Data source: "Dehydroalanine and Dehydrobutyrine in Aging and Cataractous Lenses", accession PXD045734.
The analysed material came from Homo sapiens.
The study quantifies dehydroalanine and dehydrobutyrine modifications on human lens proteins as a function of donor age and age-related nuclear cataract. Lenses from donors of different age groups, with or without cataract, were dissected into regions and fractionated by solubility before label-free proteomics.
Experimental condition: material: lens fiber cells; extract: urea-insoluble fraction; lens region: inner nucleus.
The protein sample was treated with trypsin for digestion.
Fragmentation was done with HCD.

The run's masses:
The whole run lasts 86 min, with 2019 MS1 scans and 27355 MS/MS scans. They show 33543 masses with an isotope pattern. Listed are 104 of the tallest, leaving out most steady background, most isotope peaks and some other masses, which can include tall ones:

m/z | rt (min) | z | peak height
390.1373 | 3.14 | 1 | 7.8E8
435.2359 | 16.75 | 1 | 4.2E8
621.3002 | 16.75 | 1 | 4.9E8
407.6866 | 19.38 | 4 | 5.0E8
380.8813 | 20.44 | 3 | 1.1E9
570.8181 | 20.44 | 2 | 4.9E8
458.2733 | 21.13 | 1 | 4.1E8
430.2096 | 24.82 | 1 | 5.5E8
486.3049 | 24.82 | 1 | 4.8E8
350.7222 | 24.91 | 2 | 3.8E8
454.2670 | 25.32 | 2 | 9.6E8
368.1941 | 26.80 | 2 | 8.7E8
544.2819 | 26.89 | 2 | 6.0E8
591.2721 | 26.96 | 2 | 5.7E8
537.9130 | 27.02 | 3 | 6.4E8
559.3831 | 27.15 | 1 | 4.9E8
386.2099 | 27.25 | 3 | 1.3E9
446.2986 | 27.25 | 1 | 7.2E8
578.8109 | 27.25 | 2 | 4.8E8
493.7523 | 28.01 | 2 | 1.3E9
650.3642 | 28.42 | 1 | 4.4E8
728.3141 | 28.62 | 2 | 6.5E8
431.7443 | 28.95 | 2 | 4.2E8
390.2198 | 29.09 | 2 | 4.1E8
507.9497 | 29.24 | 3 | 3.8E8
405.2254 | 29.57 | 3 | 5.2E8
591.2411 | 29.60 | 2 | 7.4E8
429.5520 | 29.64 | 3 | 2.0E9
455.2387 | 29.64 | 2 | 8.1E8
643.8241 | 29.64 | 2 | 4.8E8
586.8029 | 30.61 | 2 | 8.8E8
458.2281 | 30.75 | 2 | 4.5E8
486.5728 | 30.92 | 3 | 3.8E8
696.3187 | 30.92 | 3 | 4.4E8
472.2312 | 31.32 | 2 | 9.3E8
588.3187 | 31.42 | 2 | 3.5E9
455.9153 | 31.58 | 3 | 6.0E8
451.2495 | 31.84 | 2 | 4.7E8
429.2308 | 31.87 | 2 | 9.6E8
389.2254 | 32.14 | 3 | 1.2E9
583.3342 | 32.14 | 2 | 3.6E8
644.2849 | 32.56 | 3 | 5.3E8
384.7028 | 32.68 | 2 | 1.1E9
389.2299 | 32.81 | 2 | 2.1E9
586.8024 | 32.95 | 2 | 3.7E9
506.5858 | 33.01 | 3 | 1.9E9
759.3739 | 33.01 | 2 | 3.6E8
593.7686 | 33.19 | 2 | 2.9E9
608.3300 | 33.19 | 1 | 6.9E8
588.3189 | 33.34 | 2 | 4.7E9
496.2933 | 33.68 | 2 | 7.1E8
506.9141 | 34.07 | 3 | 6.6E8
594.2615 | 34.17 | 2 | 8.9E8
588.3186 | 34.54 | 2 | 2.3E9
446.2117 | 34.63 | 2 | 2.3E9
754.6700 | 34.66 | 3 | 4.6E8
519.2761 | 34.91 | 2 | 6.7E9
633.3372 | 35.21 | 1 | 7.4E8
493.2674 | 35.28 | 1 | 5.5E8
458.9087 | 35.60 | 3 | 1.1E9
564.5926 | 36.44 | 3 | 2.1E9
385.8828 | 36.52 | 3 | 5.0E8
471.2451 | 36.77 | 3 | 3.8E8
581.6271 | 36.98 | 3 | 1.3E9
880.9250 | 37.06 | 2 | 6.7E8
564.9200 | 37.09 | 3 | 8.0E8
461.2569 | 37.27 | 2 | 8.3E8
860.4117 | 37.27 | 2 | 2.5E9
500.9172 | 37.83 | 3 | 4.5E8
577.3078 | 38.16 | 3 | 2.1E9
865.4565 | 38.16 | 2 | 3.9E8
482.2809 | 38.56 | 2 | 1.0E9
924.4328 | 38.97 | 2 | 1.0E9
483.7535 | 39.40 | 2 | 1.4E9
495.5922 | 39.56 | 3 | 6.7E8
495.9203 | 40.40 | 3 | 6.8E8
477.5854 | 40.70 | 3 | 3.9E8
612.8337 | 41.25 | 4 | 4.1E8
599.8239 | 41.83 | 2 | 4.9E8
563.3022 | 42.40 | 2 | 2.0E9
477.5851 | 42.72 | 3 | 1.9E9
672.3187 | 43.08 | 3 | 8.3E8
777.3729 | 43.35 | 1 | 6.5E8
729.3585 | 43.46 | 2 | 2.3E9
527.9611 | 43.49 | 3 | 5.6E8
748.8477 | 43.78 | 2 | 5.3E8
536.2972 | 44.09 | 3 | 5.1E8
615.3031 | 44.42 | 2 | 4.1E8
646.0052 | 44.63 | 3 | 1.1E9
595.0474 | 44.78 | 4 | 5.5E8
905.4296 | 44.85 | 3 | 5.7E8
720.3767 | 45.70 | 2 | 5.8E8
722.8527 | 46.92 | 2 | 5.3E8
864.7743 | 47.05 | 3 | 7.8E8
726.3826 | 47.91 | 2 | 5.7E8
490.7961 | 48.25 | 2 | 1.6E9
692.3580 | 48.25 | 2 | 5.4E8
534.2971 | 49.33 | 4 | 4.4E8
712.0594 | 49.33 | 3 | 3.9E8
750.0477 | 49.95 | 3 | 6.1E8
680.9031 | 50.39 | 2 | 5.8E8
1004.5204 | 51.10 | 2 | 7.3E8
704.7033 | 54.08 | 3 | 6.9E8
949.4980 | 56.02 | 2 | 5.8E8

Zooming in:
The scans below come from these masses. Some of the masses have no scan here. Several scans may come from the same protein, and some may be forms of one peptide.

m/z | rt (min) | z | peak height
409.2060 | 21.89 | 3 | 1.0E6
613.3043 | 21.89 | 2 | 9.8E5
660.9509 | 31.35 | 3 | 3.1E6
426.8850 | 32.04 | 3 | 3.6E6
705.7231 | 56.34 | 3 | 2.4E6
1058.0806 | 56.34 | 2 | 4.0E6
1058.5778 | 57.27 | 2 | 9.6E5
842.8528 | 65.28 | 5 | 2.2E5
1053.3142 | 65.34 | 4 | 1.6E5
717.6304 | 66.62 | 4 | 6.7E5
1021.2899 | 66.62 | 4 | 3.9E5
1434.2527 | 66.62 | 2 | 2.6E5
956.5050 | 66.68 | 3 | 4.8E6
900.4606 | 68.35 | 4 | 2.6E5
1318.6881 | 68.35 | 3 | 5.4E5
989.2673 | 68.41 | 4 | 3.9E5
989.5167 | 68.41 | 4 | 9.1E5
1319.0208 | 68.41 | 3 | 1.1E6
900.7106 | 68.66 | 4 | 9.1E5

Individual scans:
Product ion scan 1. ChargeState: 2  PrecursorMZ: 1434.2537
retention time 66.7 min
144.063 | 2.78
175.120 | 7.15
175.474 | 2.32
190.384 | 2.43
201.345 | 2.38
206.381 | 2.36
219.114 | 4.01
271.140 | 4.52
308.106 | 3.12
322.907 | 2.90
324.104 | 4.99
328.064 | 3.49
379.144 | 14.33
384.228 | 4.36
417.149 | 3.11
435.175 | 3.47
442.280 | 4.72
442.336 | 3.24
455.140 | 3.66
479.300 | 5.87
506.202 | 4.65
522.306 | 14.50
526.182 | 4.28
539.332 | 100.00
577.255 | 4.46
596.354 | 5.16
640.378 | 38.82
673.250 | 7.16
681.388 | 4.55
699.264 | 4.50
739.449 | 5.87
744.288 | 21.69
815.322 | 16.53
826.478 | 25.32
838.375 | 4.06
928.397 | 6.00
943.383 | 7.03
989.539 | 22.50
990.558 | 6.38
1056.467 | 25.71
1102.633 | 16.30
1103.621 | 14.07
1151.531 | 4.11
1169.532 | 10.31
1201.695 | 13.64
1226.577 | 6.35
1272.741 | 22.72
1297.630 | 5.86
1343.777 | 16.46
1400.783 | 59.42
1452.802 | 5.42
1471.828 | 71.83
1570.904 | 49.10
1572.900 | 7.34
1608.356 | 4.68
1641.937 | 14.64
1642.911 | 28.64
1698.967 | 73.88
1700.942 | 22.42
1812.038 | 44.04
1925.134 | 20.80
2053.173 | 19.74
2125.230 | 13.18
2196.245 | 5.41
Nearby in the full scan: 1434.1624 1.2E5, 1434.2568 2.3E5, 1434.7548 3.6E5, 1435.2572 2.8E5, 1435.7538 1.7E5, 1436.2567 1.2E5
Top candidate: AFC(+57.02)YMAAQLLGAVAGAAVLYSVTPPAVR
Match probability: 0.99
Fragment annotation:
539.33: y5
1698.97: y18
1471.83: y15
1400.78: y14
1570.90: y16
1812.04: y19
640.38: y6
1056.47: b9
826.48: y8
1272.74: y12
989.54: y9
744.29: b6
1925.13: y20
2053.17: y21
815.32: b7
1343.78: y13
1102.63: y10
1641.94: y17
522.31: y5-NH3
379.14: b3
1201.70: y11
673.25: b5
175.12: y1
943.38: b8
1226.58: b11
739.45: y7
1297.63: b12
324.10: int. C(+57.02)Y
442.28: y4
271.14: int. AAQ
384.23: int. AAQL
526.18: int. C(+57.02)YMA
1151.53: b10-H2O
219.11: b2
455.14: int. C(+57.02)YM
308.11: int. FC(+57.02)

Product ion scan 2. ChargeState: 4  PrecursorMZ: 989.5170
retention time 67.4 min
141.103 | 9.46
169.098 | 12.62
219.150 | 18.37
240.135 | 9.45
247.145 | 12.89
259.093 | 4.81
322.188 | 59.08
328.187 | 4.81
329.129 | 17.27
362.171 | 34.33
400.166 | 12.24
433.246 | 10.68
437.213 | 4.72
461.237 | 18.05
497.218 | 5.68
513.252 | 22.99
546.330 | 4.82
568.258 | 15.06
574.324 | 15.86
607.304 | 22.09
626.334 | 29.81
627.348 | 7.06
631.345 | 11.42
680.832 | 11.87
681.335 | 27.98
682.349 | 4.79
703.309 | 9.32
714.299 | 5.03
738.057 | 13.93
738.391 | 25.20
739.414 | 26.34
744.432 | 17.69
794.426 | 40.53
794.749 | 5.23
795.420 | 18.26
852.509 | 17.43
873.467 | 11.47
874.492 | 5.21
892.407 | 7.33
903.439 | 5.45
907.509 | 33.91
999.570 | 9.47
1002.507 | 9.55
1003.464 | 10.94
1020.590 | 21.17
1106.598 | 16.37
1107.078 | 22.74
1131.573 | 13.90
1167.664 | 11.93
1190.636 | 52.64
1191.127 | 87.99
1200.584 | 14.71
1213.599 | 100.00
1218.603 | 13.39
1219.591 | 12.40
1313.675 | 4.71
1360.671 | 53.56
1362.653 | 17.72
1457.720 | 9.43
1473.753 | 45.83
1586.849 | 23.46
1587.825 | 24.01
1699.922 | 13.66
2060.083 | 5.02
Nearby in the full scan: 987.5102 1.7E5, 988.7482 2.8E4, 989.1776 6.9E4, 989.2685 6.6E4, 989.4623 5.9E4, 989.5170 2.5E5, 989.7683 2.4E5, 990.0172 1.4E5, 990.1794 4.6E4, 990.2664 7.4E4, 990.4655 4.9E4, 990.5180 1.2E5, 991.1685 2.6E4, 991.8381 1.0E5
Top candidate: FVDVLGLEEESLGSVPAPAC(+57.02)ALLLLFPLTAQHEN(+0.98)FR isolated at M+1
Match probability: 0.90
Fragment annotation:
1213.60: y10
1191.13: y21 2+ isotope
322.19: y2
1360.67: y11
1190.64: y21 2+
1473.75: y12
362.17: b3
626.33: int. PAC(+57.02)ALL
681.34: y11 2+ isotope
738.39: y19 3+ isotope
1586.85: y13
513.25: int. PAC(+57.02)AL
607.30: y10 2+
219.15: a2
461.24: b4
744.43: b7
329.13: int. PAC(+57.02)
1106.60: y19 2+
574.32: b5
568.26: int. PAPAC(+57.02)A
1200.58: b11-H2O
738.06: y19 3+
1131.57: b10
1699.92: y14
1218.60: b11
247.15: b2
169.10: int. PA
400.17: int. APAC(+57.02)
680.83: y11 2+
873.47: b8
631.35: b6
1003.46: y8
433.25: a4
1002.51: b9
141.10: int. PA-CO
240.14: int. APA
1457.72: b14-H2O
703.31: y5
497.22: int. PAPAC(+57.02)
546.33: a5
328.19: int. DVL
259.09: int. EE
437.21: y3
1313.68: b12-H2O

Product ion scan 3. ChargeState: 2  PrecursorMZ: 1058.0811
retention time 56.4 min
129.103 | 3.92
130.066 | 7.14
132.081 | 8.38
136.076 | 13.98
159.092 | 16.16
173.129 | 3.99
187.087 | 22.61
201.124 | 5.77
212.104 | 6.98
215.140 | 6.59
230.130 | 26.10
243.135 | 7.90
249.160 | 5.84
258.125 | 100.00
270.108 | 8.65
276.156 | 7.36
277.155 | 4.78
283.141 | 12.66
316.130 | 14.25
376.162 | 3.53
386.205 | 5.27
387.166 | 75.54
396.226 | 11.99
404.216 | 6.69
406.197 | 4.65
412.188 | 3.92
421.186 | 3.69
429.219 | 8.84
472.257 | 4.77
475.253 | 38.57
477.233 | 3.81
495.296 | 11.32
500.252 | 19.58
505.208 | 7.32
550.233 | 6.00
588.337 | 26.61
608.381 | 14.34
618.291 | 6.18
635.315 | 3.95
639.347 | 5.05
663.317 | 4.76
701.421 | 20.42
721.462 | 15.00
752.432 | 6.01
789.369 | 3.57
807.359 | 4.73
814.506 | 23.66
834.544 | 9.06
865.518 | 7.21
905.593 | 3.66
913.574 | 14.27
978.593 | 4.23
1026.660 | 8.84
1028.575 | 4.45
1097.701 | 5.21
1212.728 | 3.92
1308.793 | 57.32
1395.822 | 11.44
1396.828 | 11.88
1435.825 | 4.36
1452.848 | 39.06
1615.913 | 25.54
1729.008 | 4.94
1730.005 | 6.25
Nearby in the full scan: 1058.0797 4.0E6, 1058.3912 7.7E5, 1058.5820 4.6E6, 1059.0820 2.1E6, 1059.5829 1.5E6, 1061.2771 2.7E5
Top candidate: AWELYGSPNALVLLIAQEK
Match probability: 0.99
Fragment annotation:
258.13: b2
387.17: b3
1308.79: y12
1452.85: y14
475.25: y4
588.34: y5
230.13: a2
1615.91: y15
814.51: y7
701.42: y6
500.25: b4
159.09: immonium W
608.38: int. PNALVL
913.57: y8
316.13: int. WE
136.08: immonium Y
283.14: int. PNA
396.23: int. PNAL
1396.83: y13 isotope
1395.82: y13
495.30: int. PNALV
1026.66: y9
243.14: int. EL
276.16: y2
212.10: int. PN
404.22: y3
215.14: int. EL-CO
1730.01: y16 isotope
249.16: int. LY-CO
386.21: y3-H2O
1097.70: y10
1729.01: y16
277.16: int. LY
472.26: a4
663.32: b5
406.20: int. ELY
1435.83: y14-NH3
129.10: y1-H2O

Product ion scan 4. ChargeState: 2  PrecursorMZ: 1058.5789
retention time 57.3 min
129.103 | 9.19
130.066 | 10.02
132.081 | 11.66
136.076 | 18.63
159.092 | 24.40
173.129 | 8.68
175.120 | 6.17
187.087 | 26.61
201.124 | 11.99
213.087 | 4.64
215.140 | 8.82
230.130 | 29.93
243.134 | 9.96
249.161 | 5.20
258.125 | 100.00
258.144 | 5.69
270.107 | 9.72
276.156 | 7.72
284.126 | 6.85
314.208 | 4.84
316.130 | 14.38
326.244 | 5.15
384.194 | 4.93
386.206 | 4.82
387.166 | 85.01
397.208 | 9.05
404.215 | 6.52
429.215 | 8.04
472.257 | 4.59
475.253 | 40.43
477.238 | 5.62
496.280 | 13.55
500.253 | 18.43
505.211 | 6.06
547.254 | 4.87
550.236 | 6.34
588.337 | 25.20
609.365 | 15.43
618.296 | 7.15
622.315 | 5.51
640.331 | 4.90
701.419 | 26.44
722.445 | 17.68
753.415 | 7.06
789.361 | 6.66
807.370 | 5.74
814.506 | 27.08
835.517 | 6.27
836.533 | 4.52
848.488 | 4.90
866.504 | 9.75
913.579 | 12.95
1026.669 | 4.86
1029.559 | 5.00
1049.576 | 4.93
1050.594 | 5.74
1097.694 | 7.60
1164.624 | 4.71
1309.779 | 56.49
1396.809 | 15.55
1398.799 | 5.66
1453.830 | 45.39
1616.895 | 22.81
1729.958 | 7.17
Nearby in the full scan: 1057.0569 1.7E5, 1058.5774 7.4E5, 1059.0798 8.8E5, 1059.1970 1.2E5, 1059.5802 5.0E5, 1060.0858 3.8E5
Compared with scan 3, the neutral mass is about 1.00 Da heavier. Shared peaks include scan 3's y2, y3, y4, y5, y6, y7, y8 and y10. Shifted by that mass: that scan's y12 to 1309.78, y13 to 1396.81, y14 to 1453.83, y15 to 1616.90.
Top candidate: AWELYGSPN(+0.98)ALVLLIAQEK
Match probability: 0.90
Fragment annotation:
258.13: b2
387.17: b3
1309.78: y12
1453.83: y14
475.25: y4
230.13: a2
814.51: y7
701.42: y6
588.34: y5
159.09: immonium W
1616.90: y15
136.08: immonium Y
500.25: b4
1396.81: y13
609.37: int. PN(+0.98)ALVL
316.13: int. WE
496.28: int. PN(+0.98)ALV
913.58: y8
243.13: int. EL
129.10: y1-H2O
397.21: int. PN(+0.98)AL
215.14: int. EL-CO
429.22: int. WEL
276.16: y2
1097.69: y10
284.13: int. PN(+0.98)A
789.36: b7-H2O
404.22: y3
807.37: b7
258.14: y2-H2O
326.24: int. LVL
1049.58: prec-H2O 2+
386.21: y3-H2O
213.09: int. PN(+0.98)
472.26: a4

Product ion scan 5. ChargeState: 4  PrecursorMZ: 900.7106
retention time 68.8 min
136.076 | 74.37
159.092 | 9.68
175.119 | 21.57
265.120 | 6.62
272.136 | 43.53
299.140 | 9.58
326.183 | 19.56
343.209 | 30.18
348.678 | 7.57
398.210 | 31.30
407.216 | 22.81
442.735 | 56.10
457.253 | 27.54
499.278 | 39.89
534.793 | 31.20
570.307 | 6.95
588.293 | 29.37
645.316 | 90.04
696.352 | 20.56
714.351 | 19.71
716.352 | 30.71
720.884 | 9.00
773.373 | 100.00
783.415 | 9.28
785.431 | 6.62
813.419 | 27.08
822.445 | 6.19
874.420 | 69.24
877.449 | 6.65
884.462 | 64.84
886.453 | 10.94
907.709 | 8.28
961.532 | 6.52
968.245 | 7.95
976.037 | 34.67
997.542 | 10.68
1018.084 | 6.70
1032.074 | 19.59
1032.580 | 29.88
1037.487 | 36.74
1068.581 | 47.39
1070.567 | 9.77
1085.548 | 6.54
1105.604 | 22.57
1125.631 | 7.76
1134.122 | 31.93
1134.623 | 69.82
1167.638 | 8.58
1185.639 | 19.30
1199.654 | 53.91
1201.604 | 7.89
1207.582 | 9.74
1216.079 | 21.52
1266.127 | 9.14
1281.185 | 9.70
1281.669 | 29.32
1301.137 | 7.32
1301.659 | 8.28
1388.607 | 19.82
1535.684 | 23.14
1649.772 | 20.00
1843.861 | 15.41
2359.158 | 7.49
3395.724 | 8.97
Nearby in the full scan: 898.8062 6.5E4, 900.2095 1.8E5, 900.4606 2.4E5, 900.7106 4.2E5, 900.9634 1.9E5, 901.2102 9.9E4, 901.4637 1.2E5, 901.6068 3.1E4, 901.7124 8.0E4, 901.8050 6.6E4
Top candidate: RN(+0.98)GQLGSVALAVGFSLALGHLFGMYYTGAGMNPAR isolated at M+2
Match probability: 0.90
Fragment annotation:
773.37: y8
645.32: y6
136.08: immonium Y
1134.62: b23 2+ isotope
874.42: y9
884.46: b9
442.74: b9 2+
1199.65: b24 2+
1068.58: b11
272.14: b2
499.28: b10 2+
1037.49: y10
1134.12: b23 2+
398.21: b8-H2O 2+
534.79: b11 2+
716.35: y7
343.21: y3
1032.58: b21 2+ isotope
588.29: y5
457.25: y4
813.42: b8
1535.68: y14
407.22: b8 2+
1105.60: b22 2+
175.12: y1
1216.08: y23 2+
696.35: b7-H2O
1388.61: y13
714.35: b7
1032.07: b21 2+
326.18: y3-NH3
997.54: b10
1207.58: y23-NH3 2+
1281.19: b25 2+
720.88: b15-H2O 2+
1167.64: b12
348.68: b7-H2O 2+
1301.14: y25 2+
570.31: b5
265.12: int. YT
785.43: a8

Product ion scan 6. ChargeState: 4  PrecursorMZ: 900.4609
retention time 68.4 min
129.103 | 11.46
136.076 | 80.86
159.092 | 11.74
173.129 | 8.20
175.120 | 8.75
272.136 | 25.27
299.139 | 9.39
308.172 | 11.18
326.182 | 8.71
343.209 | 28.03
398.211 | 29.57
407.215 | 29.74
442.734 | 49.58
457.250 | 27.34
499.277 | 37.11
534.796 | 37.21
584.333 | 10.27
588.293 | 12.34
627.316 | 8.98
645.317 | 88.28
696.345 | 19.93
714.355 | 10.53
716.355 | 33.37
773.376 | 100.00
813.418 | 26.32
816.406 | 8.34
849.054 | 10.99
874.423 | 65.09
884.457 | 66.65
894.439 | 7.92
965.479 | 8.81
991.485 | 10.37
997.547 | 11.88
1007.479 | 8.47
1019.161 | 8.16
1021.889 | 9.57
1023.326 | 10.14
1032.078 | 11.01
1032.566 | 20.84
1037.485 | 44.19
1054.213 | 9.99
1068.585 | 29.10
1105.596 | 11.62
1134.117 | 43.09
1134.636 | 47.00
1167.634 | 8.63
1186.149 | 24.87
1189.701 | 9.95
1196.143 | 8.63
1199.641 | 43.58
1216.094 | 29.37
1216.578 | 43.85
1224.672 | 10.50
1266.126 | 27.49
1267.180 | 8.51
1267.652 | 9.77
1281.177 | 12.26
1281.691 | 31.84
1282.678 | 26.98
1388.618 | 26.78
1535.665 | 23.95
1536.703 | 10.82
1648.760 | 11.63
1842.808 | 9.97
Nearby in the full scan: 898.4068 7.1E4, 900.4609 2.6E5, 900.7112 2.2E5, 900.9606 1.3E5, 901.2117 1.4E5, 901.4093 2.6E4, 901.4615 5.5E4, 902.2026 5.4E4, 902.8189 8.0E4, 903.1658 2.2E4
Top candidate: RN(+0.98)GQLGSVALAVGFSLALGHLFGMYYTGAGMNPAR isolated at M+1
Match probability: 0.90
Fragment annotation:
773.38: y8
645.32: y6
136.08: immonium Y
884.46: b9
874.42: y9
442.73: b9 2+
1037.49: y10
1199.64: b24 2+
1134.12: b23 2+
534.80: b11 2+
499.28: b10 2+
716.36: y7
407.22: b8 2+
398.21: b8-H2O 2+
1216.09: y23 2+
1068.59: b11
343.21: y3
457.25: y4
1388.62: y13
813.42: b8
272.14: b2
1535.67: y14
696.35: b7-H2O
588.29: y5
1281.18: b25 2+
997.55: b10
1648.76: y15
1105.60: b22 2+
308.17: int. LGH
1032.08: b21 2+
714.36: b7
1224.67: b13
584.33: b12 2+
627.32: b6
175.12: y1
326.18: y3-NH3
1167.63: b12

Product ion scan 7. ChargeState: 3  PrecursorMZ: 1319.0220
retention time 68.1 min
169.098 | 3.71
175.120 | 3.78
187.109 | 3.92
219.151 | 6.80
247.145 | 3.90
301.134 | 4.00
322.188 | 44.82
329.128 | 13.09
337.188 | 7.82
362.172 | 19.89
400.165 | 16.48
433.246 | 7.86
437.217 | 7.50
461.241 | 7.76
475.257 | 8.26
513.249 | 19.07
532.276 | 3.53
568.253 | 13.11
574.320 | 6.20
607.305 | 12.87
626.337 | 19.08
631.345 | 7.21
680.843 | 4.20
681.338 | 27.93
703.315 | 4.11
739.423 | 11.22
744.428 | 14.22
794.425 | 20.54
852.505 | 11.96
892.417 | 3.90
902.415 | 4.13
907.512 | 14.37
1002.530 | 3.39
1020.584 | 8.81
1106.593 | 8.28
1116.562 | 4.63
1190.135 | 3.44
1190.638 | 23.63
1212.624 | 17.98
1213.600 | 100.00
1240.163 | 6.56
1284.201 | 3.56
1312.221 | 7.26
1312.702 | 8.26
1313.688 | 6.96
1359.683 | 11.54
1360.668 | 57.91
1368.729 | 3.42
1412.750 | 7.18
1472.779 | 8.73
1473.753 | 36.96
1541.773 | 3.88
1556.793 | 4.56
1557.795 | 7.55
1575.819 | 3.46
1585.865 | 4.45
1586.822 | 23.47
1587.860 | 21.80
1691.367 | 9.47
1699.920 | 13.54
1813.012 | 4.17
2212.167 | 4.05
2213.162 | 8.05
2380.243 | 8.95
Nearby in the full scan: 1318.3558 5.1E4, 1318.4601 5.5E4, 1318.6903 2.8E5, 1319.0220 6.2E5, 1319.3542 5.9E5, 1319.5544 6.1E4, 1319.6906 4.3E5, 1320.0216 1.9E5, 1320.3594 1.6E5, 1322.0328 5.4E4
Top candidate: FVDVLGLEEESLGSVPAPAC(+57.02)ALLLLFPLTAQHEN(+0.98)FR isolated at M+1
Match probability: 0.85
Other candidates: something unlisted, probability 0.15
Fragment annotation:
1213.60: y10
1360.67: y11
322.19: y2
1473.75: y12
1190.64: y21 2+
1586.82: y13
362.17: b3
626.34: int. PAC(+57.02)ALL
513.25: int. PAC(+57.02)AL
400.17: int. APAC(+57.02)
744.43: b7
1699.92: y14
568.25: int. PAPAC(+57.02)A
329.13: int. PAC(+57.02)
607.31: y10 2+
2380.24: y21
1106.59: y19 2+
1312.70: prec-H2O 3+
2213.16: y19 isotope
433.25: a4
337.19: int. PAPA
461.24: b4
1557.80: b15-H2O isotope
437.22: y3
631.35: b6
219.15: a2
1240.16: y22 2+
574.32: b5
1116.56: y9
1556.79: b15-H2O
680.84: y11 2+
1813.01: y15
902.42: y7
703.32: y5
2212.17: y19
187.11: int. SV
247.15: b2
175.12: y1
169.10: int. PA
1368.73: y25 2+
1002.53: b9

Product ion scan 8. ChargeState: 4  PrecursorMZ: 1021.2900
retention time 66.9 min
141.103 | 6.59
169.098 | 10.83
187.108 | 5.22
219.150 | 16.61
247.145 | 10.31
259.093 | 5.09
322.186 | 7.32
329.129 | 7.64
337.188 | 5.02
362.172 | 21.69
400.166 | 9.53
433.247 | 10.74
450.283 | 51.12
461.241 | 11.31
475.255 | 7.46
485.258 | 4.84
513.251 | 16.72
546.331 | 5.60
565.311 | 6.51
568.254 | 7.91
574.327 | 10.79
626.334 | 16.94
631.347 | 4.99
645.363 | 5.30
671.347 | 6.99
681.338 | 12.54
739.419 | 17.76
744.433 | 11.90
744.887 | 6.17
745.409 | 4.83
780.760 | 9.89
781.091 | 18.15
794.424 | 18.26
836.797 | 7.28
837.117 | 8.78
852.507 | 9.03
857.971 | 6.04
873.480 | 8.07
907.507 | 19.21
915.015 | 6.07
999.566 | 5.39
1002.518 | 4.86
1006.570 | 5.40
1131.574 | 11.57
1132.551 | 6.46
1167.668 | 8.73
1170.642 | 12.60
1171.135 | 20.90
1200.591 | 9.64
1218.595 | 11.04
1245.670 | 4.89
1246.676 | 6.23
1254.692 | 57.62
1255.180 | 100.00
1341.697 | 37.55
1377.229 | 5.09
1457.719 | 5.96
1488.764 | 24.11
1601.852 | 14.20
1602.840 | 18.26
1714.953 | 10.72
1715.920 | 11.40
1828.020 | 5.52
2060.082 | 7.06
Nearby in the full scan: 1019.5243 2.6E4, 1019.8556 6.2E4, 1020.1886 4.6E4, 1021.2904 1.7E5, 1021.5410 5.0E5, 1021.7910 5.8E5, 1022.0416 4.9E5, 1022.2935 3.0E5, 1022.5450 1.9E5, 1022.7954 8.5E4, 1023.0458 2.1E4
Top candidate: FVDVLGLEEESLGSVPAPAC(+57.02)ALLLLFPLTAQHEN(+0.98)FRK
Match probability: 0.98
Fragment annotation:
1254.69: y22 2+
450.28: y3
1341.70: y11
1488.76: y12
362.17: b3
1171.14: y20 2+ isotope
781.09: y20 3+ isotope
626.33: int. PAC(+57.02)ALL
513.25: int. PAC(+57.02)AL
219.15: a2
1601.85: y13
1170.64: y20 2+
744.43: b7
1131.57: b10
461.24: b4
1218.60: b11
169.10: int. PA
574.33: b5
433.25: a4
1714.95: y14
247.15: b2
780.76: y20 3+
1200.59: b11-H2O
400.17: int. APAC(+57.02)
873.48: b8
568.25: int. PAPAC(+57.02)A
329.13: int. PAC(+57.02)
836.80: y22 3+
671.35: y11 2+
141.10: int. PA-CO
565.31: y4
744.89: y12 2+
857.97: y14 2+
1457.72: b14-H2O
546.33: a5
1828.02: y15
1006.57: y17 2+
187.11: int. SV
259.09: int. EE
337.19: int. PAPA
631.35: b6
1245.67: y22-H2O 2+
1002.52: b9

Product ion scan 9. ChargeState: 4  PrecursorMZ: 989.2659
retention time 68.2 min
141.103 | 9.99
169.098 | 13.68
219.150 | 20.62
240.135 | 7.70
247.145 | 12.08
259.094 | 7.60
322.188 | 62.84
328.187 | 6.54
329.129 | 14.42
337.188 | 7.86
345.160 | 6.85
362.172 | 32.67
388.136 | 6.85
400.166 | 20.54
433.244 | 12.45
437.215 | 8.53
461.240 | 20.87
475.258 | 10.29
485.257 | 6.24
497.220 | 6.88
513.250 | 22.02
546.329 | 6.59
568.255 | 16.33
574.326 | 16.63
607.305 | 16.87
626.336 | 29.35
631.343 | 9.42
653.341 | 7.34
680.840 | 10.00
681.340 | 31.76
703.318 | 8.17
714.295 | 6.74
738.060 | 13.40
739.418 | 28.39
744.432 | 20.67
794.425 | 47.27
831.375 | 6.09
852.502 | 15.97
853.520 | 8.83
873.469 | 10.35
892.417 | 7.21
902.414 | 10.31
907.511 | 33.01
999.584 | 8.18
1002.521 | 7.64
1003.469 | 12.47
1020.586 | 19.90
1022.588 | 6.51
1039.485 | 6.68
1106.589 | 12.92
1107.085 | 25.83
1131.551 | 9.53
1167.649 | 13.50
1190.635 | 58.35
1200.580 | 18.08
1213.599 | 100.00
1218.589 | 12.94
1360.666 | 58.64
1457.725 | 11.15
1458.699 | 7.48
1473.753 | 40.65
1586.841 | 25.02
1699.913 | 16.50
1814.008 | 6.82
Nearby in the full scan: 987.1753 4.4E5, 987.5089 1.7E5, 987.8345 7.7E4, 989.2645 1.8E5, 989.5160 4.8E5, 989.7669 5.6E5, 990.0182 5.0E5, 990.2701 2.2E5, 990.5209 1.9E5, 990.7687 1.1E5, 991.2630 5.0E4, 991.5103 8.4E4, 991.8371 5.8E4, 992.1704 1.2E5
Against scan 8, this peptide measures about 128.10 Da lighter. The peaks in common include that scan's b4, b5, b6, b7, b8, b9, b10 and b11. Moved by the same mass, divided by the ion's charge: that scan's y3 to 322.19 (y2 here), y4 to 437.22 (y3 here), y11 to 1213.60 (y10 here), y11 2+ to 607.31 (y10 2+ here), y12 to 1360.67 (y11 here).
Top candidate: FVDVLGLEEESLGSVPAPAC(+57.02)ALLLLFPLTAQHEN(+0.98)FR
Match probability: 0.99
Fragment annotation:
1213.60: y10
322.19: y2
1360.67: y11
1190.64: y21 2+
1473.75: y12
362.17: b3
626.34: int. PAC(+57.02)ALL
1107.09: y19 2+ isotope
1586.84: y13
513.25: int. PAC(+57.02)AL
461.24: b4
744.43: b7
219.15: a2
400.17: int. APAC(+57.02)
1200.58: b11-H2O
607.31: y10 2+
574.33: b5
1699.91: y14
568.26: int. PAPAC(+57.02)A
329.13: int. PAC(+57.02)
169.10: int. PA
738.06: y19 3+
1218.59: b11
1106.59: y19 2+
1003.47: y8
433.24: a4
247.15: b2
1457.73: b14-H2O
873.47: b8
902.41: y7
680.84: y11 2+
141.10: int. PA-CO
1131.55: b10
631.34: b6
437.22: y3
703.32: y5
337.19: int. PAPA
240.14: int. APA
1002.52: b9
259.09: int. EE
497.22: int. PAPAC(+57.02)
345.16: int. C(+57.02)AL
388.14: int. EEE
546.33: a5
328.19: int. DVL
831.38: y6

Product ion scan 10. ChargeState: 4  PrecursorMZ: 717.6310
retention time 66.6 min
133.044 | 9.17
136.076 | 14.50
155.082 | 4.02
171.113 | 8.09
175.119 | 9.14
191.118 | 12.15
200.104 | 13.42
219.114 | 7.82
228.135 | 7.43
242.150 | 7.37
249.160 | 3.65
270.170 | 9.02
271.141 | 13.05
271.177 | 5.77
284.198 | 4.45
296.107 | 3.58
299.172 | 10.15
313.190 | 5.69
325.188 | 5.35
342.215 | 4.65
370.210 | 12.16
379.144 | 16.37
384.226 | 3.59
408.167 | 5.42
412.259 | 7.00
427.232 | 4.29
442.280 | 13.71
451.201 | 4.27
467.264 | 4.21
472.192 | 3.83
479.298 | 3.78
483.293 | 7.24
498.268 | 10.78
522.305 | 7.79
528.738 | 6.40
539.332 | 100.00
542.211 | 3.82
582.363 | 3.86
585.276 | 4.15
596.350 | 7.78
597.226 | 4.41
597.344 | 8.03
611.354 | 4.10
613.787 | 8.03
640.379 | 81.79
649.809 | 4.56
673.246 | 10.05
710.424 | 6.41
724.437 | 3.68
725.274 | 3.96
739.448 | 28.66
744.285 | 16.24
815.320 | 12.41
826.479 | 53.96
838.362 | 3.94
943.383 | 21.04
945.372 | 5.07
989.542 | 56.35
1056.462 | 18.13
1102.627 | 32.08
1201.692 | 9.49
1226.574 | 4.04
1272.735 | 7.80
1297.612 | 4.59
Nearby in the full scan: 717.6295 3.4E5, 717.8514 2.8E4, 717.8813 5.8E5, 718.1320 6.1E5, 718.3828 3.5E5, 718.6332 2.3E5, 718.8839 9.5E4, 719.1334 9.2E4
The same neutral mass as scan 1, at another charge and at about the same time. Shared peaks include that scan's y5, y6, y7, y8, y9, y10, y11 and y12.
Top candidate: AFC(+57.02)YMAAQLLGAVAGAAVLYSVTPPAVR
Match probability: 0.99
Fragment annotation:
539.33: y5
640.38: y6
989.54: y9
826.48: y8
1102.63: y10
739.45: y7
943.38: b8
1056.46: b9
379.14: b3
744.29: b6
136.08: immonium Y
442.28: y4
200.10: int. AQ
271.14: int. AAQ
815.32: b7
191.12: a2
299.17: int. GAVA
673.25: b5
1201.69: y11
133.04: immonium C(cam)
175.12: y1
270.17: y5 2+
171.11: int. LG
219.11: b2
1272.74: y12
522.31: y5-NH3
228.14: int. GAV
242.15: int. QL
412.26: int. QLLG
313.19: int. AQL
1297.61: b12
284.20: int. LLG
1226.57: b11
542.21: b4
384.23: int. AAQL

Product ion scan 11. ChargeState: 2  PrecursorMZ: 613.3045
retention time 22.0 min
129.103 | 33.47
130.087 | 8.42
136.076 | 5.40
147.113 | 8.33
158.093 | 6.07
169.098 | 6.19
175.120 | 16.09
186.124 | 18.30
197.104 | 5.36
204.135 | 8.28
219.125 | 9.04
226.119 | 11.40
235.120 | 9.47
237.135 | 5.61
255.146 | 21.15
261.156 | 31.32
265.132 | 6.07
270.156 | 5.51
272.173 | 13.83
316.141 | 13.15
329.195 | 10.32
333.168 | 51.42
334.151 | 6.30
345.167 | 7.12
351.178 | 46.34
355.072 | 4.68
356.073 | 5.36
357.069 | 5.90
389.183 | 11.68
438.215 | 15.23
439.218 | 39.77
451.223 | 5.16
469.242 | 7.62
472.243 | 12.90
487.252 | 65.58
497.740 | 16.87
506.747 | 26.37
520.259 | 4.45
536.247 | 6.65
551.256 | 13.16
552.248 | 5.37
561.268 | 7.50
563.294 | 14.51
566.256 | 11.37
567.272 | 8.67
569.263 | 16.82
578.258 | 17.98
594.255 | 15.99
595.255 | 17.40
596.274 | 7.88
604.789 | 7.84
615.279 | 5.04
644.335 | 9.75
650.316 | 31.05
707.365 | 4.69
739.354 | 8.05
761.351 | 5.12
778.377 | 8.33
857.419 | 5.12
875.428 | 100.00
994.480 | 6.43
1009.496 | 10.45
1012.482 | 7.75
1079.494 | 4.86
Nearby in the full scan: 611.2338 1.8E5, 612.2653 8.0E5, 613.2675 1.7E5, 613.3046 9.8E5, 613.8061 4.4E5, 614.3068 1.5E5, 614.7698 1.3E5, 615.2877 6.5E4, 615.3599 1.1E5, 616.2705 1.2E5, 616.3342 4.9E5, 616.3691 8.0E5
Top candidate: NVHPQYPEGGK
Match probability: 0.99
Fragment annotation:
875.43: y8
487.25: y5
333.17: b3-H2O
351.18: b3
129.10: y1-H2O
261.16: y3
650.32: y6
506.75: y9 2+
186.12: a2
497.74: y9-H2O 2+
438.22: y8 2+
389.18: int. PQY
226.12: int. PQ
235.12: int. HP
130.09: y1-NH3
778.38: y7
147.11: y1
204.14: y2
739.35: b6
604.79: prec-NH3 2+
1012.48: y9
469.24: y5-H2O
994.48: y9-H2O
334.15: b3-NH3
237.14: int. VH
136.08: immonium Y
857.42: y8-H2O
761.35: y7-NH3
615.28: int. PQYPE
1079.49: b10

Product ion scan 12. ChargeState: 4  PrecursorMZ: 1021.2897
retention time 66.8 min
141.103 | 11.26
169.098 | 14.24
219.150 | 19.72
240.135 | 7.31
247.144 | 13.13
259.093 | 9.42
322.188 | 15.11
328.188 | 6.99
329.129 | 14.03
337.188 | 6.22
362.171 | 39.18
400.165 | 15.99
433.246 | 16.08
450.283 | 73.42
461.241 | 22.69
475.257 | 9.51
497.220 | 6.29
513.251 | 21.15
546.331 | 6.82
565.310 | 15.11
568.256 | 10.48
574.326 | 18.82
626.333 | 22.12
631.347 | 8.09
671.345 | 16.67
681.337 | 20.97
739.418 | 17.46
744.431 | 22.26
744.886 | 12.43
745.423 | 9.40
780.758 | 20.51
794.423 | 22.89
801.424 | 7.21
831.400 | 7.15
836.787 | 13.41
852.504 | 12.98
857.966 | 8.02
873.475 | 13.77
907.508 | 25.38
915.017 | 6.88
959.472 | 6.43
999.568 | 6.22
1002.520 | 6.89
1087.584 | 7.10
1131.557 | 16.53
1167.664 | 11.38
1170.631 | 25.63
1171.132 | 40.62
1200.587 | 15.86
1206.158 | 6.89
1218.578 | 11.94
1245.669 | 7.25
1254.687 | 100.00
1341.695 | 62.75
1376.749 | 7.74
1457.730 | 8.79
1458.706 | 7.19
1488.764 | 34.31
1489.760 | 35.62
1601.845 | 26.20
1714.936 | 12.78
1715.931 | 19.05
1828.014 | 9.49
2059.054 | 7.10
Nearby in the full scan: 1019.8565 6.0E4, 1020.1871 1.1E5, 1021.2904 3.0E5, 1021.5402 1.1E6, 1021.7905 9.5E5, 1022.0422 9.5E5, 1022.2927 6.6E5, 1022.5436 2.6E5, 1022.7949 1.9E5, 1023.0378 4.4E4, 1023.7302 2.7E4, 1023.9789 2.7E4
The same precursor as scan 8 and at about the same time. Shared peaks include that scan's y13, y14, y14 2+, y15, y20 2+, y20 3+, y22 2+ and y22 3+.
Top candidate: FVDVLGLEEESLGSVPAPAC(+57.02)ALLLLFPLTAQHEN(+0.98)FRK
Match probability: 0.98
Fragment annotation:
1254.69: y22 2+
450.28: y3
1341.70: y11
1171.13: y20 2+ isotope
362.17: b3
1489.76: y12 isotope
1488.76: y12
1601.85: y13
1170.63: y20 2+
461.24: b4
744.43: b7
626.33: int. PAC(+57.02)ALL
513.25: int. PAC(+57.02)AL
780.76: y20 3+
219.15: a2
1715.93: y14 isotope
574.33: b5
671.35: y11 2+
1131.56: b10
433.25: a4
400.17: int. APAC(+57.02)
1200.59: b11-H2O
565.31: y4
169.10: int. PA
329.13: int. PAC(+57.02)
873.48: b8
836.79: y22 3+
247.14: b2
1714.94: y14
744.89: y12 2+
141.10: int. PA-CO
568.26: int. PAPAC(+57.02)A
1828.01: y15
259.09: int. EE
1457.73: b14-H2O
631.35: b6
857.97: y14 2+
240.14: int. APA
1245.67: y22-H2O 2+
801.42: y13 2+
328.19: int. DVL
1206.16: y21 2+
1002.52: b9
546.33: a5
959.47: y7
497.22: int. PAPAC(+57.02)
337.19: int. PAPA

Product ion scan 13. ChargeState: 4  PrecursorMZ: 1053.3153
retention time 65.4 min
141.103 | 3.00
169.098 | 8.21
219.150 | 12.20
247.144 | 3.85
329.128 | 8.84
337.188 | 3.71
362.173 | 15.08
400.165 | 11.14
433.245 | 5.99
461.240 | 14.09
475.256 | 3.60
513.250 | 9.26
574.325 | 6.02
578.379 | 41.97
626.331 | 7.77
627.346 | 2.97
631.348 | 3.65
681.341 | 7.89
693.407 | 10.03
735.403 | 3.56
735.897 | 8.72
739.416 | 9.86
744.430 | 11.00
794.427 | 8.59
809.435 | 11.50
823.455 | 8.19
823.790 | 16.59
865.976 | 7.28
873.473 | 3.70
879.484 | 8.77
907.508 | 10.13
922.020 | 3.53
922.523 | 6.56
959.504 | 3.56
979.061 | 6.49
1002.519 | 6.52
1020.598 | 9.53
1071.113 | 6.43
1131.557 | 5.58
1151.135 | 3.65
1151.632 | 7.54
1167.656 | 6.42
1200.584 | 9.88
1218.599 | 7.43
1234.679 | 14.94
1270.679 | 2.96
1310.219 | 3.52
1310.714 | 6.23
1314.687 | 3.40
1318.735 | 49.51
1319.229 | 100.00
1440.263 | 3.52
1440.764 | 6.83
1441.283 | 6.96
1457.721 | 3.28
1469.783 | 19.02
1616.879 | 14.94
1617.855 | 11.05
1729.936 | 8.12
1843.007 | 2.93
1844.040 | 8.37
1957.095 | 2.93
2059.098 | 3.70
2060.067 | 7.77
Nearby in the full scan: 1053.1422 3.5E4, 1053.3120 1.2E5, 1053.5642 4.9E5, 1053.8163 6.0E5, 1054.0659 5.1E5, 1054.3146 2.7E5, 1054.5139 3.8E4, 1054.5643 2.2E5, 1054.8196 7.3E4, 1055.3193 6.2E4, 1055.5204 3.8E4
Compared with scan 8, the neutral mass is about 128.10 Da heavier. Recurring here: scan 8's b4, b5, b6, b7, b8, b9, b10 and b11. Shifted by that mass, divided by the ion's charge: scan 8's y3 to 578.38 (y4 here), y4 to 693.41 (y5 here), y11 to 1469.78 (y12 here), y11 2+ to 735.40 (y12 2+ here), y12 to 1616.88 (y13 here).
Top candidate: FVDVLGLEEESLGSVPAPAC(+57.02)ALLLLFPLTAQHEN(+0.98)FRKK
Match probability: 0.95
Fragment annotation:
1319.23: y23 2+ isotope
1318.74: y23 2+
578.38: y4
1469.78: y12
823.79: y21 3+ isotope
362.17: b3
1234.68: y21 2+
1616.88: y13
461.24: b4
219.15: a2
400.17: int. APAC(+57.02)
744.43: b7
693.41: y5
1200.58: b11-H2O
513.25: int. PAC(+57.02)AL
329.13: int. PAC(+57.02)
879.48: y23 3+
169.10: int. PA
823.46: y21 3+
1729.94: y14
626.33: int. PAC(+57.02)ALL
1218.60: b11
1440.76: y26 2+ isotope
922.52: y15 2+ isotope
1002.52: b9
1310.71: y23-NH3 2+ isotope
574.33: b5
433.25: a4
1131.56: b10
247.14: b2
337.19: int. PAPA
873.47: b8
631.35: b6
735.40: y12 2+
959.50: y7
922.02: y15 2+
1440.26: y26 2+
1310.22: y23-NH3 2+
1457.72: b14-H2O
141.10: int. PA-CO
1843.01: y15

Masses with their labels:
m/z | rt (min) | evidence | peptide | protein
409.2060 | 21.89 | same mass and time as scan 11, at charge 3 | NVHPQYPEGGK | CYB5R2
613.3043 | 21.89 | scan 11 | NVHPQYPEGGK | CYB5R2
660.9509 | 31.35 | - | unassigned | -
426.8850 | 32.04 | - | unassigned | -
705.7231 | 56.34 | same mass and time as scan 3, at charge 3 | AWELYGSPNALVLLIAQEK | GSS
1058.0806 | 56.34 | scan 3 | AWELYGSPNALVLLIAQEK | GSS
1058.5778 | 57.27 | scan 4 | AWELYGSPN(+0.98)ALVLLIAQEK | GSS
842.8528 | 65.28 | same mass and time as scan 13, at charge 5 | FVDVLGLEEESLGSVPAPAC(+57.02)ALLLLFPLTAQHEN(+0.98)FRKK | UCHL1
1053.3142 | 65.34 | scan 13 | FVDVLGLEEESLGSVPAPAC(+57.02)ALLLLFPLTAQHEN(+0.98)FRKK | UCHL1
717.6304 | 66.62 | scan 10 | AFC(+57.02)YMAAQLLGAVAGAAVLYSVTPPAVR | MIP
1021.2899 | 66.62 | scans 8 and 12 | FVDVLGLEEESLGSVPAPAC(+57.02)ALLLLFPLTAQHEN(+0.98)FRK | UCHL1
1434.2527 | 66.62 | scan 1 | AFC(+57.02)YMAAQLLGAVAGAAVLYSVTPPAVR | MIP
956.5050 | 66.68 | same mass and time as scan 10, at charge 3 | AFC(+57.02)YMAAQLLGAVAGAAVLYSVTPPAVR | MIP
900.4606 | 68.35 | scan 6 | RN(+0.98)GQLGSVALAVGFSLALGHLFGMYYTGAGMNPAR isolated at M+1 | MIP
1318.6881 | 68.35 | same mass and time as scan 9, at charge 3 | FVDVLGLEEESLGSVPAPAC(+57.02)ALLLLFPLTAQHEN(+0.98)FR | UCHL1
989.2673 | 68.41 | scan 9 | FVDVLGLEEESLGSVPAPAC(+57.02)ALLLLFPLTAQHEN(+0.98)FR | UCHL1
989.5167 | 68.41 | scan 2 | FVDVLGLEEESLGSVPAPAC(+57.02)ALLLLFPLTAQHEN(+0.98)FR isolated at M+1 | UCHL1
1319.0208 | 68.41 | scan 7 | FVDVLGLEEESLGSVPAPAC(+57.02)ALLLLFPLTAQHEN(+0.98)FR isolated at M+1 | UCHL1
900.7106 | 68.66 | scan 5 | RN(+0.98)GQLGSVALAVGFSLALGHLFGMYYTGAGMNPAR isolated at M+2 | MIP

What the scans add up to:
- Scans 1, 5, 6 and 10: 2 peptides of Lens fiber major intrinsic protein (MIP, P30301). These scans cover residues 86-113 and 153-187 of its 263 residues.
- Scans 2, 7, 8, 9, 12 and 13: 3 peptides of Ubiquitin carboxyl-terminal hydrolase isozyme L1 (UCHL1, P09936). These scans cover residues 28-65 of its 223 residues.